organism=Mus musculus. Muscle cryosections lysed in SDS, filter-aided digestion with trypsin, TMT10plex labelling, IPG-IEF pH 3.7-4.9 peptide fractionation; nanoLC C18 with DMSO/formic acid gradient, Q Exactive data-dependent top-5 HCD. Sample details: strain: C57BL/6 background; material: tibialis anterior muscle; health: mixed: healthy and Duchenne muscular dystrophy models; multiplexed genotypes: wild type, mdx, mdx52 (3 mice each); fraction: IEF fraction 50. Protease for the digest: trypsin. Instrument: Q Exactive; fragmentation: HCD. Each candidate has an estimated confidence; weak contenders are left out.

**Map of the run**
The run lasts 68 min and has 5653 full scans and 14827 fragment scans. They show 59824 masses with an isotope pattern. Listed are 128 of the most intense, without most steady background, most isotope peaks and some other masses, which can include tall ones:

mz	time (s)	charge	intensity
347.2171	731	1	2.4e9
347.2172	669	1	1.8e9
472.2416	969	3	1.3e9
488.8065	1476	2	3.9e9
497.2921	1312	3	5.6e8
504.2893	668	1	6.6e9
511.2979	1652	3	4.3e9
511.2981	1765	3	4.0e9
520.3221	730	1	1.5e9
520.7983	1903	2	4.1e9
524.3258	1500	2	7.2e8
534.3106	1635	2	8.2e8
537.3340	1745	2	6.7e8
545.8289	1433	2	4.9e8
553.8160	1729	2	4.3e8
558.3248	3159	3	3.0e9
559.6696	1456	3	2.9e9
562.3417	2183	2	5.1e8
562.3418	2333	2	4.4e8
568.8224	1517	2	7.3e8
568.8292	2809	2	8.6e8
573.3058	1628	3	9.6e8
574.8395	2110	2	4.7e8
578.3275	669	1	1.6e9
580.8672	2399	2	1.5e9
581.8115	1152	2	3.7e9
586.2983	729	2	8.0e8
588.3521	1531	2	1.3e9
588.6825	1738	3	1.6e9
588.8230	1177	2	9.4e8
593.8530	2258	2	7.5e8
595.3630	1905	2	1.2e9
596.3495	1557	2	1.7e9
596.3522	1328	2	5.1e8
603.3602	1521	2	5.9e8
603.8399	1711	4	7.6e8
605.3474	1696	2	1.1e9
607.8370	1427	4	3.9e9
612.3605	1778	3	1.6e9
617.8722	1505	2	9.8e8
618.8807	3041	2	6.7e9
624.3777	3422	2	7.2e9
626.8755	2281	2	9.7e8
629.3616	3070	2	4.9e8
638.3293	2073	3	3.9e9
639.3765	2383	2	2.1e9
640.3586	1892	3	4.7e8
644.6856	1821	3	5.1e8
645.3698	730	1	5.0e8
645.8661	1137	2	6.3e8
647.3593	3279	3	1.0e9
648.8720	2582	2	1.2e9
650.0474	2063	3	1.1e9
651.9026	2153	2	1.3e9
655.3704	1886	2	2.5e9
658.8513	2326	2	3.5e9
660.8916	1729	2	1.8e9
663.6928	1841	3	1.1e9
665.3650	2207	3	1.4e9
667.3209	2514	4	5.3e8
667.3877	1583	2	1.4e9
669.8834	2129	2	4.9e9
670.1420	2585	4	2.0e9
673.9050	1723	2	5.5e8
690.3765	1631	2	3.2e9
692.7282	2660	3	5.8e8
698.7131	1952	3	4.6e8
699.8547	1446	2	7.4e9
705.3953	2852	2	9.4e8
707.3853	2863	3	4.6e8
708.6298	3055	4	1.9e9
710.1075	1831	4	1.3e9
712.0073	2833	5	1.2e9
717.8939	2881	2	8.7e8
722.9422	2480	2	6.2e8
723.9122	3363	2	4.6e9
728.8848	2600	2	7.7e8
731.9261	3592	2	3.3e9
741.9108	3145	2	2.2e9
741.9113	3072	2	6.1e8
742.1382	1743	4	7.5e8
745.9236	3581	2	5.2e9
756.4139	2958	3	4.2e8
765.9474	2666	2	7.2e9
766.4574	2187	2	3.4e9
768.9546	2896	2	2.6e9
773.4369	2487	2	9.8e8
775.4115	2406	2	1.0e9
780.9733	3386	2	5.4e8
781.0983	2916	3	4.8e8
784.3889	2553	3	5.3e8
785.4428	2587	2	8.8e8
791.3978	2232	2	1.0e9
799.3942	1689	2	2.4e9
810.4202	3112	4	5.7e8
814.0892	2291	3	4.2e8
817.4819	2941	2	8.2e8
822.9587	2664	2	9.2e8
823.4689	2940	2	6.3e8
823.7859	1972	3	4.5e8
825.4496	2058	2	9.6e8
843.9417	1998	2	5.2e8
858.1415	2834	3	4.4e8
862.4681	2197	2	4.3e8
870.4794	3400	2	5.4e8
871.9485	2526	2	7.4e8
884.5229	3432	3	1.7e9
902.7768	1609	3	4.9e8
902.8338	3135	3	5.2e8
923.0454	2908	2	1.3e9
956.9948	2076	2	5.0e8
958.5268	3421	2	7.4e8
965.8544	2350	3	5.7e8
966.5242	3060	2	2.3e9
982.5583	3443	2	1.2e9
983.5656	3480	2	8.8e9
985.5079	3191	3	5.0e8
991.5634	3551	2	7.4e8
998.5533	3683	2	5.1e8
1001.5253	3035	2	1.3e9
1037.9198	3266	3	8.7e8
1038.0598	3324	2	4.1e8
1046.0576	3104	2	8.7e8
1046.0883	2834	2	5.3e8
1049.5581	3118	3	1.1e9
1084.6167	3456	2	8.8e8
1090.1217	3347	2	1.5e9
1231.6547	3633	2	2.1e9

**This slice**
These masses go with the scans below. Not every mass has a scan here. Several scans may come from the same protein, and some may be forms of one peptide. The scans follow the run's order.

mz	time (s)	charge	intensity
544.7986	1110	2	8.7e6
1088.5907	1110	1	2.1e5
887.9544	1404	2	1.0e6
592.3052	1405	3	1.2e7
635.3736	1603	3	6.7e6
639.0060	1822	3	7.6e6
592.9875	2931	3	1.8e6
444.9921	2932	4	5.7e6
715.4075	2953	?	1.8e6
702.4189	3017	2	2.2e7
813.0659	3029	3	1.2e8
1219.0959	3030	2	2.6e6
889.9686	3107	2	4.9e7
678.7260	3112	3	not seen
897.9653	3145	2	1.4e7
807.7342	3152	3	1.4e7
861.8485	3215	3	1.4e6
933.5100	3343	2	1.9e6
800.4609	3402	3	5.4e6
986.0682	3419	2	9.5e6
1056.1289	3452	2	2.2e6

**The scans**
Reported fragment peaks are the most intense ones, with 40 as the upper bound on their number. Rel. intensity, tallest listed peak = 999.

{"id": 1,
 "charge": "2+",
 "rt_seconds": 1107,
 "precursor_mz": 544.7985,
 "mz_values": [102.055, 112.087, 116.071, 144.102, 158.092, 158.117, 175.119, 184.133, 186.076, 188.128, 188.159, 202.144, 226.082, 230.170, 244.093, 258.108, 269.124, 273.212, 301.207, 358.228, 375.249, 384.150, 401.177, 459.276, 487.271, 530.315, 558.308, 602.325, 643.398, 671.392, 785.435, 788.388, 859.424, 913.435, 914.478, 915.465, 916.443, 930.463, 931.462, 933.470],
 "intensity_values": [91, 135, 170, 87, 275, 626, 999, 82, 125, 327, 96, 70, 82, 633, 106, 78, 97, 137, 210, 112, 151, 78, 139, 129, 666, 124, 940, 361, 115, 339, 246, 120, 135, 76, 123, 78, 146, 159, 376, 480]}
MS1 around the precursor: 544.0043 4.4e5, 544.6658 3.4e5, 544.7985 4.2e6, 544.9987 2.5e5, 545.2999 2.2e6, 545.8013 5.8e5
Assignment: [+229.1629]-AGEALNER, 99%
Protein: Nebulin (Neb, A0A571BF58)
Interpreted peaks: 102.06 (imm E) | 112.09 (imm R-NH3) | 158.09 (y1-NH3) | 175.12 (y1) | 226.08 (int NE-H2O) | 230.17 (whole tag) | 244.09 (int NE) | 258.11 (int GEA) | 273.21 (a1) | 301.21 (b1) | 358.23 (b2) | 401.18 (y3-NH3) | 459.28 (a3) | 487.27 (b3) | 530.32 (a4) | 558.31 (b4) | 602.33 (y5) | 643.40 (a5) | 671.39 (b5) | 785.44 (b6) | 788.39 (y7) | 914.48 (b7)

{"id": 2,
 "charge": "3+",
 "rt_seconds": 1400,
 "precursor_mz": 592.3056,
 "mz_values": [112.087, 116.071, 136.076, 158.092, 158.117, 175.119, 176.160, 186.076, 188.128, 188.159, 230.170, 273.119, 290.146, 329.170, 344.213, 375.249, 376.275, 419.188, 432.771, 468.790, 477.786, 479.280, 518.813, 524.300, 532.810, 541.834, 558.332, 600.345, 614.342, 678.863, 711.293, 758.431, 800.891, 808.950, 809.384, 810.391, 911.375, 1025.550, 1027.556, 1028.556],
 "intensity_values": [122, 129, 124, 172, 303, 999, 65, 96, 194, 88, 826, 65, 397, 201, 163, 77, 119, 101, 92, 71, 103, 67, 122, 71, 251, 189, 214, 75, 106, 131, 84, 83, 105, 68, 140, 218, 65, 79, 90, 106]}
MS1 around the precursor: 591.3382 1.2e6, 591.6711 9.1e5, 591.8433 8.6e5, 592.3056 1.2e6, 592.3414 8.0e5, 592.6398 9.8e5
Assignment: [+229.1629]-NYK[+229.1629]AEYEEDR, 99%
Protein: Nebulin (Neb, A0A571BF58)
Interpreted peaks: 112.09 (imm R-NH3) | 136.08 (imm Y) | 158.09 (y1-NH3) | 175.12 (y1) | 230.17 (whole tag) | 273.12 (y2-NH3) | 290.15 (y2) | 344.21 (b1) | 419.19 (y3) | 432.77 (b3^2) | 479.28 (a2) | 524.30 (b5-NH3^2) | 532.81 (b5^2) | 614.34 (b6^2) | 678.86 (b7^2) | 711.29 (y5) | 800.89 (b9^2) | 911.38 (y7)

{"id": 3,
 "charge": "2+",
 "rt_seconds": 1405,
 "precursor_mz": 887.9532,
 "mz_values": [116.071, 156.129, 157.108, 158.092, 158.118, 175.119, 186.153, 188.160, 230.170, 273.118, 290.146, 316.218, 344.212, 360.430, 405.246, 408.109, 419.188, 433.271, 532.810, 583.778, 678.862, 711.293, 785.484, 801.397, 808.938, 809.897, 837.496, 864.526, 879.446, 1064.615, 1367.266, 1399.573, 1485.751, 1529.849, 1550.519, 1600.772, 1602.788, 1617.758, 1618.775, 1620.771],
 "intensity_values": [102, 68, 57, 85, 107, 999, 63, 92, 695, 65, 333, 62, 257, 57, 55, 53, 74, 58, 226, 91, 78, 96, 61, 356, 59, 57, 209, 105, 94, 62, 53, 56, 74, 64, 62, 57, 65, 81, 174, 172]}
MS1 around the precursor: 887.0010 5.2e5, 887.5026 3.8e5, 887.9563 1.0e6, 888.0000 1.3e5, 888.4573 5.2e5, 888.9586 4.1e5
The same neutral mass as scan 2, in a different charge state and at about the same time. Shared peaks include scan 2's b1, b5^2, b7^2, y1, y2, y3 and y5.
Assignment: [+229.1629]-NYK[+229.1629]AEYEEDR, 99%
Protein: Nebulin (Neb, A0A571BF58)
Interpreted peaks: 157.11 (y1-H2O) | 158.09 (y1-NH3) | 175.12 (y1) | 230.17 (whole tag) | 273.12 (y2-NH3) | 290.15 (y2) | 316.22 (a1) | 344.21 (b1) | 419.19 (y3) | 532.81 (b5^2) | 678.86 (b7^2) | 711.29 (y5) | 864.53 (b3) | 879.45 (precursor-NH3^2) | 1064.62 (b5) | 1485.75 (b8)

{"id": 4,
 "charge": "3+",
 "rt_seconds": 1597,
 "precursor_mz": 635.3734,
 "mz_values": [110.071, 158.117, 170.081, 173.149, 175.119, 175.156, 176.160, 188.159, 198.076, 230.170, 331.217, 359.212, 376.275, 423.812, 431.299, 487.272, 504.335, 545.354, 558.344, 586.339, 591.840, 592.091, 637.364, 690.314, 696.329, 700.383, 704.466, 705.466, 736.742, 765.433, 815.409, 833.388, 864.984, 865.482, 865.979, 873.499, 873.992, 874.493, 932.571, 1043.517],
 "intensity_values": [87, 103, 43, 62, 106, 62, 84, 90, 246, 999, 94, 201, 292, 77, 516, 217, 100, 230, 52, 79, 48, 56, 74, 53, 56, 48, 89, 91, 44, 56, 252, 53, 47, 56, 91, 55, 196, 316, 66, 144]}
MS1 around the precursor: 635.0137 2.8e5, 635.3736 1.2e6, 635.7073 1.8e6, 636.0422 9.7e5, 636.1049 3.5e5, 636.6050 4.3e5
Assignment: [+229.1629]-EQVNDLDK[+229.1629]QK[+229.1629], 99%
Protein: Melanoma inhibitory activity protein 2 (Mia2, Q91ZV0)
Interpreted peaks: 230.17 (whole tag) | 331.22 (a1) | 359.21 (b1) | 376.28 (y1) | 431.30 (y3^2) | 487.27 (b2) | 504.34 (y2) | 545.35 (y5^2) | 558.34 (a3) | 586.34 (b3) | 700.38 (b4) | 815.41 (b5) | 1043.52 (b7)

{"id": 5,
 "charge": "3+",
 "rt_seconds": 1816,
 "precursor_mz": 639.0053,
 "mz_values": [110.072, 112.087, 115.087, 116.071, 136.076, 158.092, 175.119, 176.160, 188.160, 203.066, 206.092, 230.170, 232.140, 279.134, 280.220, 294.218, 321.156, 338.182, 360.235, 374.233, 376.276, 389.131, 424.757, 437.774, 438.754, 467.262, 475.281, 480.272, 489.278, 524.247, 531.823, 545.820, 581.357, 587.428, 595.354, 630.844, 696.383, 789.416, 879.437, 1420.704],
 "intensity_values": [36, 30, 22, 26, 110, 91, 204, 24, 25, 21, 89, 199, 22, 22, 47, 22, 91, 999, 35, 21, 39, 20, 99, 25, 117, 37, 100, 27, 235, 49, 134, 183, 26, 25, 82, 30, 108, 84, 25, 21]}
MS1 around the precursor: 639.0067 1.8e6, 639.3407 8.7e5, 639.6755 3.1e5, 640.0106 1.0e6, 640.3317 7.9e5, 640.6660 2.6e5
Assignment: [+229.1629]-K[+229.1629]C[+57.0215]Q[+0.9840]TLVSDADYR, 99%
Protein: Nebulin (Neb, A0A571BF58)
Interpreted peaks: 112.09 (imm R-NH3) | 136.08 (imm Y) | 158.09 (y1-NH3) | 175.12 (y1) | 203.07 (int SD) | 230.17 (whole tag) | 294.22 (b1^2) | 321.16 (y2-NH3) | 338.18 (y2) | 374.23 (b2^2) | 389.13 (int SDAD) | 438.75 (b3^2) | 480.27 (b4-H2O^2) | 489.28 (b4^2) | 524.25 (y4) | 545.82 (b5^2) | 587.43 (b1) | 595.35 (b6^2) | 696.38 (b8^2) | 789.42 (b10^2)

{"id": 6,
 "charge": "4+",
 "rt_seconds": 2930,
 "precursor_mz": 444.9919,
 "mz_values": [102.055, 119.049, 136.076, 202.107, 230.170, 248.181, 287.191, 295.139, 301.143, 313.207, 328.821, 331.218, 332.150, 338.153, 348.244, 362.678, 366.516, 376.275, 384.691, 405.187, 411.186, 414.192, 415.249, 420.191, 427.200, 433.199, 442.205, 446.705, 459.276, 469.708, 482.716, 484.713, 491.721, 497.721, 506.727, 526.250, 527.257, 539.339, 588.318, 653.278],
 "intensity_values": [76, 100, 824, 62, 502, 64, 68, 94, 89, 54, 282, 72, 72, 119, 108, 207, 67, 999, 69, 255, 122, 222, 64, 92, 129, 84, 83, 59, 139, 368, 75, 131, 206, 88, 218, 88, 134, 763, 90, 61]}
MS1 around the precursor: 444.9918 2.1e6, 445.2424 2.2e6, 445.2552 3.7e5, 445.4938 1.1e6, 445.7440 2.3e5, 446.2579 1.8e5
Assignment: [+229.1629]-TQEAVSELIYK[+229.1629], carrying a calcium ion in place of two protons (+37.947 Da) at an undetermined site, 90%
Protein: Nebulin (Neb, A0A571BF58)
Interpreted peaks: 102.06 (imm E) | 136.08 (imm Y) | 230.17 (whole tag) | 331.22 (b1) | 376.28 (y1) | 459.28 (b2) | 539.34 (y2) | 588.32 (b3)

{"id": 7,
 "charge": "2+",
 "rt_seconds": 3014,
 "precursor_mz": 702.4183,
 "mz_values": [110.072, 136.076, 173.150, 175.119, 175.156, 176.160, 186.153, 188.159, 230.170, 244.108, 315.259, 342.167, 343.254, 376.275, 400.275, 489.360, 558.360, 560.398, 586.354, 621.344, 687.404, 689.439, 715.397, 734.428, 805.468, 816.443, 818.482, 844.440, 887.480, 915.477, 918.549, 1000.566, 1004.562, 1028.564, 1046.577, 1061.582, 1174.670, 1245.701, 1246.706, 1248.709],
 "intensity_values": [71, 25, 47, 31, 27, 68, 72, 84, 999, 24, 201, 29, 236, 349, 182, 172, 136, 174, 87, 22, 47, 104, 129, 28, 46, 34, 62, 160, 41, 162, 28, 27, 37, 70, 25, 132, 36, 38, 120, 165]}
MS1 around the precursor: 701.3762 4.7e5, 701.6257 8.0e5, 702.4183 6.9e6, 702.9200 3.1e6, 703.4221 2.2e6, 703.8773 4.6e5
Assignment: [+229.1629]-LGWEEALK[+229.1629], 99%
Protein: Nebulin (Neb, A0A571BF58)
Interpreted peaks: 230.17 (whole tag) | 244.11 (int GW) | 315.26 (a1) | 343.25 (b1) | 376.28 (y1) | 400.28 (b2) | 489.36 (y2) | 558.36 (a3) | 560.40 (y3) | 586.35 (b3) | 687.40 (a4) | 689.44 (y4) | 715.40 (b4) | 816.44 (a5) | 818.48 (y5) | 844.44 (b5) | 887.48 (a6) | 915.48 (b6) | 1000.57 (a7) | 1004.56 (y6) | 1028.56 (b7) | 1061.58 (y7)

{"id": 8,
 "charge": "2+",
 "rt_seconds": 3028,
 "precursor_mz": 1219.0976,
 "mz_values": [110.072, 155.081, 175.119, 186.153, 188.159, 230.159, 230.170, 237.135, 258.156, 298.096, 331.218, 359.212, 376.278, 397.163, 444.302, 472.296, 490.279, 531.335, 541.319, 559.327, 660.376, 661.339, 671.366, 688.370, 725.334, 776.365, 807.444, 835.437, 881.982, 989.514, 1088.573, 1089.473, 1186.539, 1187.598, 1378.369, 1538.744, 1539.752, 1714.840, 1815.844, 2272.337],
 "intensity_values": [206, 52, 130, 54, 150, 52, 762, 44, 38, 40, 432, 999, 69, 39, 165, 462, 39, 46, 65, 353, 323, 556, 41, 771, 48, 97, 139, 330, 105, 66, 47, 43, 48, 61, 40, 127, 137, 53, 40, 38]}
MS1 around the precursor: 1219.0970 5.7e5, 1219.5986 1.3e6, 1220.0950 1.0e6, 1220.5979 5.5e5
Assignment: [+229.1629]-EISEFPGVVHC[+57.0215]LDFQQM[+15.9949]R, 99%
Protein: Nebulin (Neb, A0A571BF58)
Interpreted peaks: 110.07 (imm H) | 155.08 (int PG) | 175.12 (y1) | 230.17 (whole tag) | 237.14 (int VH) | 258.16 (y2-CH4SO) | 298.10 (int HC[+57.0215]) | 331.22 (a1) | 359.21 (b1) | 397.16 (int VHC[+57.0215]) | 444.30 (a2) | 472.30 (b2) | 490.28 (int PGVVH) | 531.34 (a3) | 541.32 (b3-H2O) | 559.33 (b3) | 660.38 (a4) | 661.34 (y5-CH4SO) | 688.37 (b4) | 725.33 (y5) | 776.37 (y6-CH4SO) | 807.44 (a5) | 835.44 (b5) | 989.51 (b7) | 1088.57 (b8) | 1186.54 (y9-CH4SO) | 1538.74 (y13-CH4SO) | 1539.75 (y13-CH4SO iso1)

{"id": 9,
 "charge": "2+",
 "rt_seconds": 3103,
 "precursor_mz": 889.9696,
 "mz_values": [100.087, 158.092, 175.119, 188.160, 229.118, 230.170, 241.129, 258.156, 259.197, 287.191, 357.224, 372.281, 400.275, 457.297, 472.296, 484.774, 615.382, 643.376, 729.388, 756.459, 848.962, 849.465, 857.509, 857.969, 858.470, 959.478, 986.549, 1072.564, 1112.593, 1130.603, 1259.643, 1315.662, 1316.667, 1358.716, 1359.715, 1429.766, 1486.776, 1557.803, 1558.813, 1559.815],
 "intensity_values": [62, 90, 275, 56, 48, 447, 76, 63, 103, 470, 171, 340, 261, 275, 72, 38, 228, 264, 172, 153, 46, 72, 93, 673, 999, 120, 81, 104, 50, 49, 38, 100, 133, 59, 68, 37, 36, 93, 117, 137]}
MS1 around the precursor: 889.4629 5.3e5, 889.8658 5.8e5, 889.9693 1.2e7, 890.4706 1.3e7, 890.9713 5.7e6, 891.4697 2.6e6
Assignment: [+229.1629]-GIGWLTEGSVEVM[+15.9949]R, 99%
Protein: Nebulin (Neb, A0A571BF58)
Interpreted peaks: 158.09 (y1-NH3) | 175.12 (y1) | 230.17 (whole tag) | 258.16 (y2-CH4SO) | 259.20 (a1) | 287.19 (b1) | 357.22 (y3-CH4SO) | 372.28 (a2) | 400.28 (b2) | 457.30 (b3) | 615.38 (a4) | 643.38 (b4) | 729.39 (y7-CH4SO) | 756.46 (b5) | 857.51 (b6) | 857.97 (precursor-CH4SO^2) | 858.47 (precursor-CH4SO^2 iso1) | 959.48 (y9-CH4SO) | 986.55 (b7) | 1072.56 (y10-CH4SO) | 1112.59 (b9-H2O) | 1130.60 (b9) | 1315.66 (y12-CH4SO) | 1316.67 (y12-CH4SO iso1) | 1358.72 (b11) | 1359.72 (b11 iso1)

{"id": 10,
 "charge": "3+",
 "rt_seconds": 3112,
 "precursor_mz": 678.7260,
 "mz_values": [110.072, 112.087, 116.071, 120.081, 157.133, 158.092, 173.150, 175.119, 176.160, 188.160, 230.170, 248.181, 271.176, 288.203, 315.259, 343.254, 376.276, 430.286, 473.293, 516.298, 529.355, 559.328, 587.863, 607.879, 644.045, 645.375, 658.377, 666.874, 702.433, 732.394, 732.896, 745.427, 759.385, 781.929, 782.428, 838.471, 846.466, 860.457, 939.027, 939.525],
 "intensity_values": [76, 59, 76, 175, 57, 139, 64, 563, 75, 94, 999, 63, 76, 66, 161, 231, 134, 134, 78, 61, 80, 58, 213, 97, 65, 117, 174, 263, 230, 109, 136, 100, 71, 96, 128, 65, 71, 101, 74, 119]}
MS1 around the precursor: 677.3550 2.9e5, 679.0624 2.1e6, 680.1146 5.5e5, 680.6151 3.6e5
Assignment: [+229.1629]-LSVTDDK[+229.1629]DMVLALR, 99%
Protein: Nebulin (Neb, A0A571BF58)
Interpreted peaks: 112.09 (imm R-NH3) | 158.09 (y1-NH3) | 175.12 (y1) | 230.17 (whole tag) | 271.18 (y2-NH3) | 288.20 (y2) | 315.26 (a1) | 343.25 (b1) | 430.29 (b2) | 473.29 (int DK[+229.1629]) | 529.36 (b3) | 587.86 (y8^2) | 645.38 (y9^2) | 666.87 (b8^2) | 702.43 (y6) | 732.39 (b9^2) | 732.90 (b9^2 iso1) | 745.43 (b5) | 781.93 (b10^2) | 782.43 (b10^2 iso1) | 838.47 (b11^2) | 846.47 (y13^2) | 860.46 (b6)

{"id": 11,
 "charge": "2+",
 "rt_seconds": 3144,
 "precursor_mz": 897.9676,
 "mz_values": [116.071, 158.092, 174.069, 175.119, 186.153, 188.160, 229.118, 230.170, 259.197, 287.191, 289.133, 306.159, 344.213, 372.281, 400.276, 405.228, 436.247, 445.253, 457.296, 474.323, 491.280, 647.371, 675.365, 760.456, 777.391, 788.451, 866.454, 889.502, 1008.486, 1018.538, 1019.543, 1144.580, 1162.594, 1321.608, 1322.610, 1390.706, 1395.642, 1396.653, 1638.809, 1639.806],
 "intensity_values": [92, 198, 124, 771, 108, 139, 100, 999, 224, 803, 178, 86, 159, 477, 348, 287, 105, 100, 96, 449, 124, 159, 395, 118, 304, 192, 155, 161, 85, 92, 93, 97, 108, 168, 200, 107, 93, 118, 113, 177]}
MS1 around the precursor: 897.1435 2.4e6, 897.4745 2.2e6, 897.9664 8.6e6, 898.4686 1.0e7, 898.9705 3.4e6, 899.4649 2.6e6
Compared with scan 9, this peptide measures about 16.00 Da heavier. Shared peaks include that scan's b1, b2, b3 and y1.
Assignment: [+229.1629]-GIGW[+31.9898]LTEGSVEVMR, 90%
Protein: Nebulin (Neb, A0A571BF58)
Interpreted peaks: 158.09 (y1-NH3) | 175.12 (y1) | 229.12 (int VE) | 230.17 (whole tag) | 259.20 (a1) | 287.19 (b1) | 289.13 (y2-NH3) | 306.16 (y2) | 372.28 (a2) | 400.28 (b2) | 405.23 (y3) | 457.30 (b3) | 647.37 (a4) | 675.37 (b4) | 760.46 (a5) | 777.39 (y7) | 788.45 (b5) | 889.50 (b6) | 1018.54 (b7) | 1019.54 (b7 iso1) | 1144.58 (b9-H2O) | 1162.59 (b9) | 1321.61 (y11-NH3) | 1322.61 (y11-NH3 iso1) | 1390.71 (b11)

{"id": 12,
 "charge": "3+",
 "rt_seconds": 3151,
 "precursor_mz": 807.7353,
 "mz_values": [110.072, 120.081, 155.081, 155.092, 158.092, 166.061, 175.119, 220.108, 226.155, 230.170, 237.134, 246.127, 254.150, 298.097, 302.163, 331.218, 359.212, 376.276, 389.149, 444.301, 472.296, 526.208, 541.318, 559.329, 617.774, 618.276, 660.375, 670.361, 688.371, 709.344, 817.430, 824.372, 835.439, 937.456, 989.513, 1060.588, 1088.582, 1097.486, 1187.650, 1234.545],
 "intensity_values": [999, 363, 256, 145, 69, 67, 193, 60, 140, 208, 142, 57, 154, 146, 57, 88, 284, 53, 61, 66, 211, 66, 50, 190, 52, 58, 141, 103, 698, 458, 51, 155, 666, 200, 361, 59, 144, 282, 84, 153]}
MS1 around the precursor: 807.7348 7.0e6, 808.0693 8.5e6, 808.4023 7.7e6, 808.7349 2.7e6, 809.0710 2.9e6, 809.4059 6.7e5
Compared with scan 8, this peptide measures about 16.00 Da lighter. Shared peaks include scan 8's b1, b2, b3, b4, b5, b7, b8 and y1. Shifted by that mass: scan 8's y5 to 709.34.
Assignment: [+229.1629]-EISEFPGVVHC[+57.0215]LDFQQMR, 99%
Protein: Nebulin (Neb, A0A571BF58)
Interpreted peaks: 110.07 (imm H) | 120.08 (imm F) | 155.08 (int PG) | 158.09 (y1-NH3) | 175.12 (y1) | 230.17 (whole tag) | 237.13 (int VH) | 254.15 (int PGV) | 298.10 (int HC[+57.0215]) | 331.22 (a1) | 359.21 (b1) | 389.15 (int C[+57.0215]LD) | 444.30 (a2) | 472.30 (b2) | 526.21 (int HC[+57.0215]LD) | 541.32 (b3-H2O) | 559.33 (b3) | 617.77 (y9^2) | 618.28 (y9^2 iso1) | 660.38 (a4) | 670.36 (b4-H2O) | 688.37 (b4) | 709.34 (y5) | 817.43 (b5-H2O) | 824.37 (y6) | 835.44 (b5) | 937.46 (y7) | 989.51 (b7) | 1060.59 (a8) | 1088.58 (b8) | 1097.49 (y8) | 1187.65 (b9) | 1234.55 (y9)

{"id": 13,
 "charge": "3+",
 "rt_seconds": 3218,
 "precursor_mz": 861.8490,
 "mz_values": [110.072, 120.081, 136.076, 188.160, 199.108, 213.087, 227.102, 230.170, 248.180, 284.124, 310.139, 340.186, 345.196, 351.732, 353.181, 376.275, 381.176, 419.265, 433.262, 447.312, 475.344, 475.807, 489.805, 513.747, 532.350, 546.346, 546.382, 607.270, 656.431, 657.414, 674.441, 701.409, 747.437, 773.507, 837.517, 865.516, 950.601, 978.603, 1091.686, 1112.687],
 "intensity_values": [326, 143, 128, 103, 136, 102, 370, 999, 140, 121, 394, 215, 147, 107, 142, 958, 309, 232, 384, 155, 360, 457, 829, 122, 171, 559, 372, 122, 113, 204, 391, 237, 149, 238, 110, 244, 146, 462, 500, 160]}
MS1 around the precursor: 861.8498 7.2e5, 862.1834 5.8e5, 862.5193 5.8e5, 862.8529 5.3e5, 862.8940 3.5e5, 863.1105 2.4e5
Assignment: [+229.1629]-DK[+229.1629]YLLPPDAPELVQAVK[+229.1629], 99%
Protein: Nebulin (Neb, A0A571BF58)
Interpreted peaks: 136.08 (imm Y) | 199.11 (int PE-CO) | 213.09 (int PD) | 227.10 (int PE) | 230.17 (whole tag) | 284.12 (int PDA) | 310.14 (int PPD) | 340.19 (int PEL) | 345.20 (b1) | 351.73 (b2^2) | 376.28 (y1) | 381.18 (int PPDA) | 433.26 (b3^2) | 475.34 (y2) | 489.81 (b4^2) | 546.35 (b5^2) | 546.38 (y3) | 607.27 (int PPDAPE) | 656.43 (y4-H2O) | 657.41 (y4-NH3) | 674.44 (y4) | 773.51 (y5) | 837.52 (a3) | 865.52 (b3) | 950.60 (a4) | 978.60 (b4) | 1091.69 (b5) | 1112.69 (y8)

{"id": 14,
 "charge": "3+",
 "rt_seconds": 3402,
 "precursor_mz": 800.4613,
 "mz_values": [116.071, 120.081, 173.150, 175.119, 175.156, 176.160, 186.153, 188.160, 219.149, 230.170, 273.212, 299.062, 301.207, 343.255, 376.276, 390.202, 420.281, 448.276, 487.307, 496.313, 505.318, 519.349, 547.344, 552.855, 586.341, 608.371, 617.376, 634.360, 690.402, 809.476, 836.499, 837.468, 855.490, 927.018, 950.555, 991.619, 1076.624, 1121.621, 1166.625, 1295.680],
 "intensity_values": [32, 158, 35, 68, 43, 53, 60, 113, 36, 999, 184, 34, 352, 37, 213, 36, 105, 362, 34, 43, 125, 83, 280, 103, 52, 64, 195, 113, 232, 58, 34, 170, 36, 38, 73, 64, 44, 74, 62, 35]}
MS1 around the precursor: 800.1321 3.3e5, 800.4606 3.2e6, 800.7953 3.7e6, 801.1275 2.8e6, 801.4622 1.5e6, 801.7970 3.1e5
Assignment: [+229.1629]-AFVE[+14.0157]FLTDEIK[+229.1629]EEK[+229.1629], 90%
Protein: Complement component 1 Q subcomponent-binding protein, mitochondrial (C1qbp, O35658)
Interpreted peaks: 120.08 (imm F) | 230.17 (whole tag) | 273.21 (a1) | 301.21 (b1) | 376.28 (y1) | 390.20 (int FVE[+14.0157]) | 420.28 (a2) | 448.28 (b2) | 487.31 (y2-H2O) | 496.31 (y4^2) | 505.32 (y2) | 519.35 (a3) | 547.34 (b3) | 552.86 (y5^2) | 608.37 (y6-H2O^2) | 617.38 (y6^2) | 634.36 (y3) | 690.40 (b4) | 809.48 (a5) | 837.47 (b5) | 855.49 (y10^2) | 927.02 (y11^2) | 950.56 (b6) | 991.62 (y4) | 1166.63 (b8) | 1295.68 (b9)

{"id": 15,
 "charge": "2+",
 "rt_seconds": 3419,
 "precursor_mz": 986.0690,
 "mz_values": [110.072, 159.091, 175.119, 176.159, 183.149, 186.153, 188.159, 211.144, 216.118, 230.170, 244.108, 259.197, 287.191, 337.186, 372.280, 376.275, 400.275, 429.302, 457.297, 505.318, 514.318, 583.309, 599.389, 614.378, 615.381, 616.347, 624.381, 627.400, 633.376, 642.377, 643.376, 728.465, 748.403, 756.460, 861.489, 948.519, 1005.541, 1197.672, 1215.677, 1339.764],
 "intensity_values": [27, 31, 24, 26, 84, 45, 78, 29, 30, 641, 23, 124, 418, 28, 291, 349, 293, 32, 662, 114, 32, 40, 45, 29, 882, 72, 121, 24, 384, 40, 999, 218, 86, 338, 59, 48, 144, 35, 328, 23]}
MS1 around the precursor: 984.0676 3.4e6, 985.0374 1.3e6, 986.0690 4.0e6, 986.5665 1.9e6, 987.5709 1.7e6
Assignment: [+229.1629]-GIGWIPIGSLDQEK[+229.1629], 99%
Protein: Nebulin (Neb, A0A571BF58)
Interpreted peaks: 159.09 (imm W) | 183.15 (int IP-CO) | 211.14 (int IP) | 230.17 (whole tag) | 244.11 (int GW) | 259.20 (a1) | 287.19 (b1) | 372.28 (a2) | 376.28 (y1) | 400.28 (b2) | 429.30 (a3) | 457.30 (b3) | 505.32 (y2) | 583.31 (int PIGSLD) | 615.38 (a4) | 616.35 (y3-NH3) | 633.38 (y3) | 643.38 (b4) | 728.47 (a5) | 748.40 (y4) | 756.46 (b5) | 861.49 (y5) | 948.52 (y6) | 1005.54 (y7) | 1197.67 (y9-H2O) | 1215.68 (y9)

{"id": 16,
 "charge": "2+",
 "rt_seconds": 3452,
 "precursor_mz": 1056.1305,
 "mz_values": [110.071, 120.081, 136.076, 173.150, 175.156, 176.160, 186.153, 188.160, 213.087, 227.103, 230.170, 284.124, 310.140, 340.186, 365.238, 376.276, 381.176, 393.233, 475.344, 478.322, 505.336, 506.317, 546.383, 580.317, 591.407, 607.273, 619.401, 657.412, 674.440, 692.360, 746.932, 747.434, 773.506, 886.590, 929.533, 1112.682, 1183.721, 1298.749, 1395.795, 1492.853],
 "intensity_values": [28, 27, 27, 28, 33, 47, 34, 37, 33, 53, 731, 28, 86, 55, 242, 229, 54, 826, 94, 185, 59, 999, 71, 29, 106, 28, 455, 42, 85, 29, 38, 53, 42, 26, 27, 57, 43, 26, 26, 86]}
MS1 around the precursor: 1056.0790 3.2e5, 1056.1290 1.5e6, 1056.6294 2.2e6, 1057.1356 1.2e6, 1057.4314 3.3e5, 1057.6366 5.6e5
Relative to scan 13, this peptide measures about 472.28 Da lighter. Shared peaks include scan 13's y1, y2, y3, y4, y5 and y8. Shifted by that mass: scan 13's b3 to 393.23 (b1 here), b4 to 506.32 (b2 here), b5 to 619.40 (b3 here).
Assignment: [+229.1629]-YLLPPDAPELVQAVK[+229.1629], 99%
Protein: Nebulin (Neb, A0A571BF58)
Interpreted peaks: 136.08 (imm Y) | 213.09 (int PD) | 227.10 (int PE) | 230.17 (whole tag) | 284.12 (int PDA) | 310.14 (int PPD) | 340.19 (int PEL) | 365.24 (a1) | 376.28 (y1) | 381.18 (int PPDA) | 393.23 (b1) | 475.34 (y2) | 478.32 (a2) | 506.32 (b2) | 546.38 (y3) | 591.41 (a3) | 607.27 (int PPDAPE) | 619.40 (b3) | 657.41 (y4-NH3) | 674.44 (y4) | 746.93 (y12^2) | 747.43 (y12^2 iso1) | 773.51 (y5) | 886.59 (y6) | 1112.68 (y8) | 1183.72 (y9) | 1298.75 (y10) | 1395.80 (y11) | 1492.85 (y12)

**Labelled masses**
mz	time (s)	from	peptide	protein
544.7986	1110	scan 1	[+229.1629]-AGEALNER	Neb
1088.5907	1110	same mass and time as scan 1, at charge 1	[+229.1629]-AGEALNER	Neb
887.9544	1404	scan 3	[+229.1629]-NYK[+229.1629]AEYEEDR	Neb
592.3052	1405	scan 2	[+229.1629]-NYK[+229.1629]AEYEEDR	Neb
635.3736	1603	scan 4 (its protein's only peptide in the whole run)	[+229.1629]-EQVNDLDK[+229.1629]QK[+229.1629]	Mia2 (rests on one peptide)
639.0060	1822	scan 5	[+229.1629]-K[+229.1629]C[+57.0215]Q[+0.9840]TLVSDADYR	Neb
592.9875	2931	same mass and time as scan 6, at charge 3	[+229.1629]-TQEAVSELIYK[+229.1629] plus a calcium ion in place of two protons (+37.947 Da), site not determined	Neb
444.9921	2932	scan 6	[+229.1629]-TQEAVSELIYK[+229.1629] with a calcium ion in place of two protons (+37.947 Da); the site is not settled	Neb
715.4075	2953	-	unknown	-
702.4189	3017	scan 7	[+229.1629]-LGWEEALK[+229.1629]	Neb
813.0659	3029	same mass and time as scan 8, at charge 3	[+229.1629]-EISEFPGVVHC[+57.0215]LDFQQM[+15.9949]R	Neb
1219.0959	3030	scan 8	[+229.1629]-EISEFPGVVHC[+57.0215]LDFQQM[+15.9949]R	Neb
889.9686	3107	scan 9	[+229.1629]-GIGWLTEGSVEVM[+15.9949]R	Neb
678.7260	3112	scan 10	[+229.1629]-LSVTDDK[+229.1629]DMVLALR	Neb
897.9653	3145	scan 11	[+229.1629]-GIGW[+31.9898]LTEGSVEVMR	Neb
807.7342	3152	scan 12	[+229.1629]-EISEFPGVVHC[+57.0215]LDFQQMR	Neb
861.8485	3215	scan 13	[+229.1629]-DK[+229.1629]YLLPPDAPELVQAVK[+229.1629]	Neb
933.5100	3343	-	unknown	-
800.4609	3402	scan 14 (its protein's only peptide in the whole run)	[+229.1629]-AFVE[+14.0157]FLTDEIK[+229.1629]EEK[+229.1629]	C1qbp (rests on one peptide)
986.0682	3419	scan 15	[+229.1629]-GIGWIPIGSLDQEK[+229.1629]	Neb
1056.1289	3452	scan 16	[+229.1629]-YLLPPDAPELVQAVK[+229.1629]	Neb

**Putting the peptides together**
- Scans 1, 2, 3, 5, 6, 7, 8, 9, 10, 11, 12, 13, 15 and 16: 11 peptides of Nebulin (Neb, A0A571BF58). These scans cover residues 176-192, 452-461, 1197-1210, 1458-1465, 2269-2276, 2609-2620, 4360-4373, 5235-5252, 5771-5781 and 6353-6366 of its 7523 residues.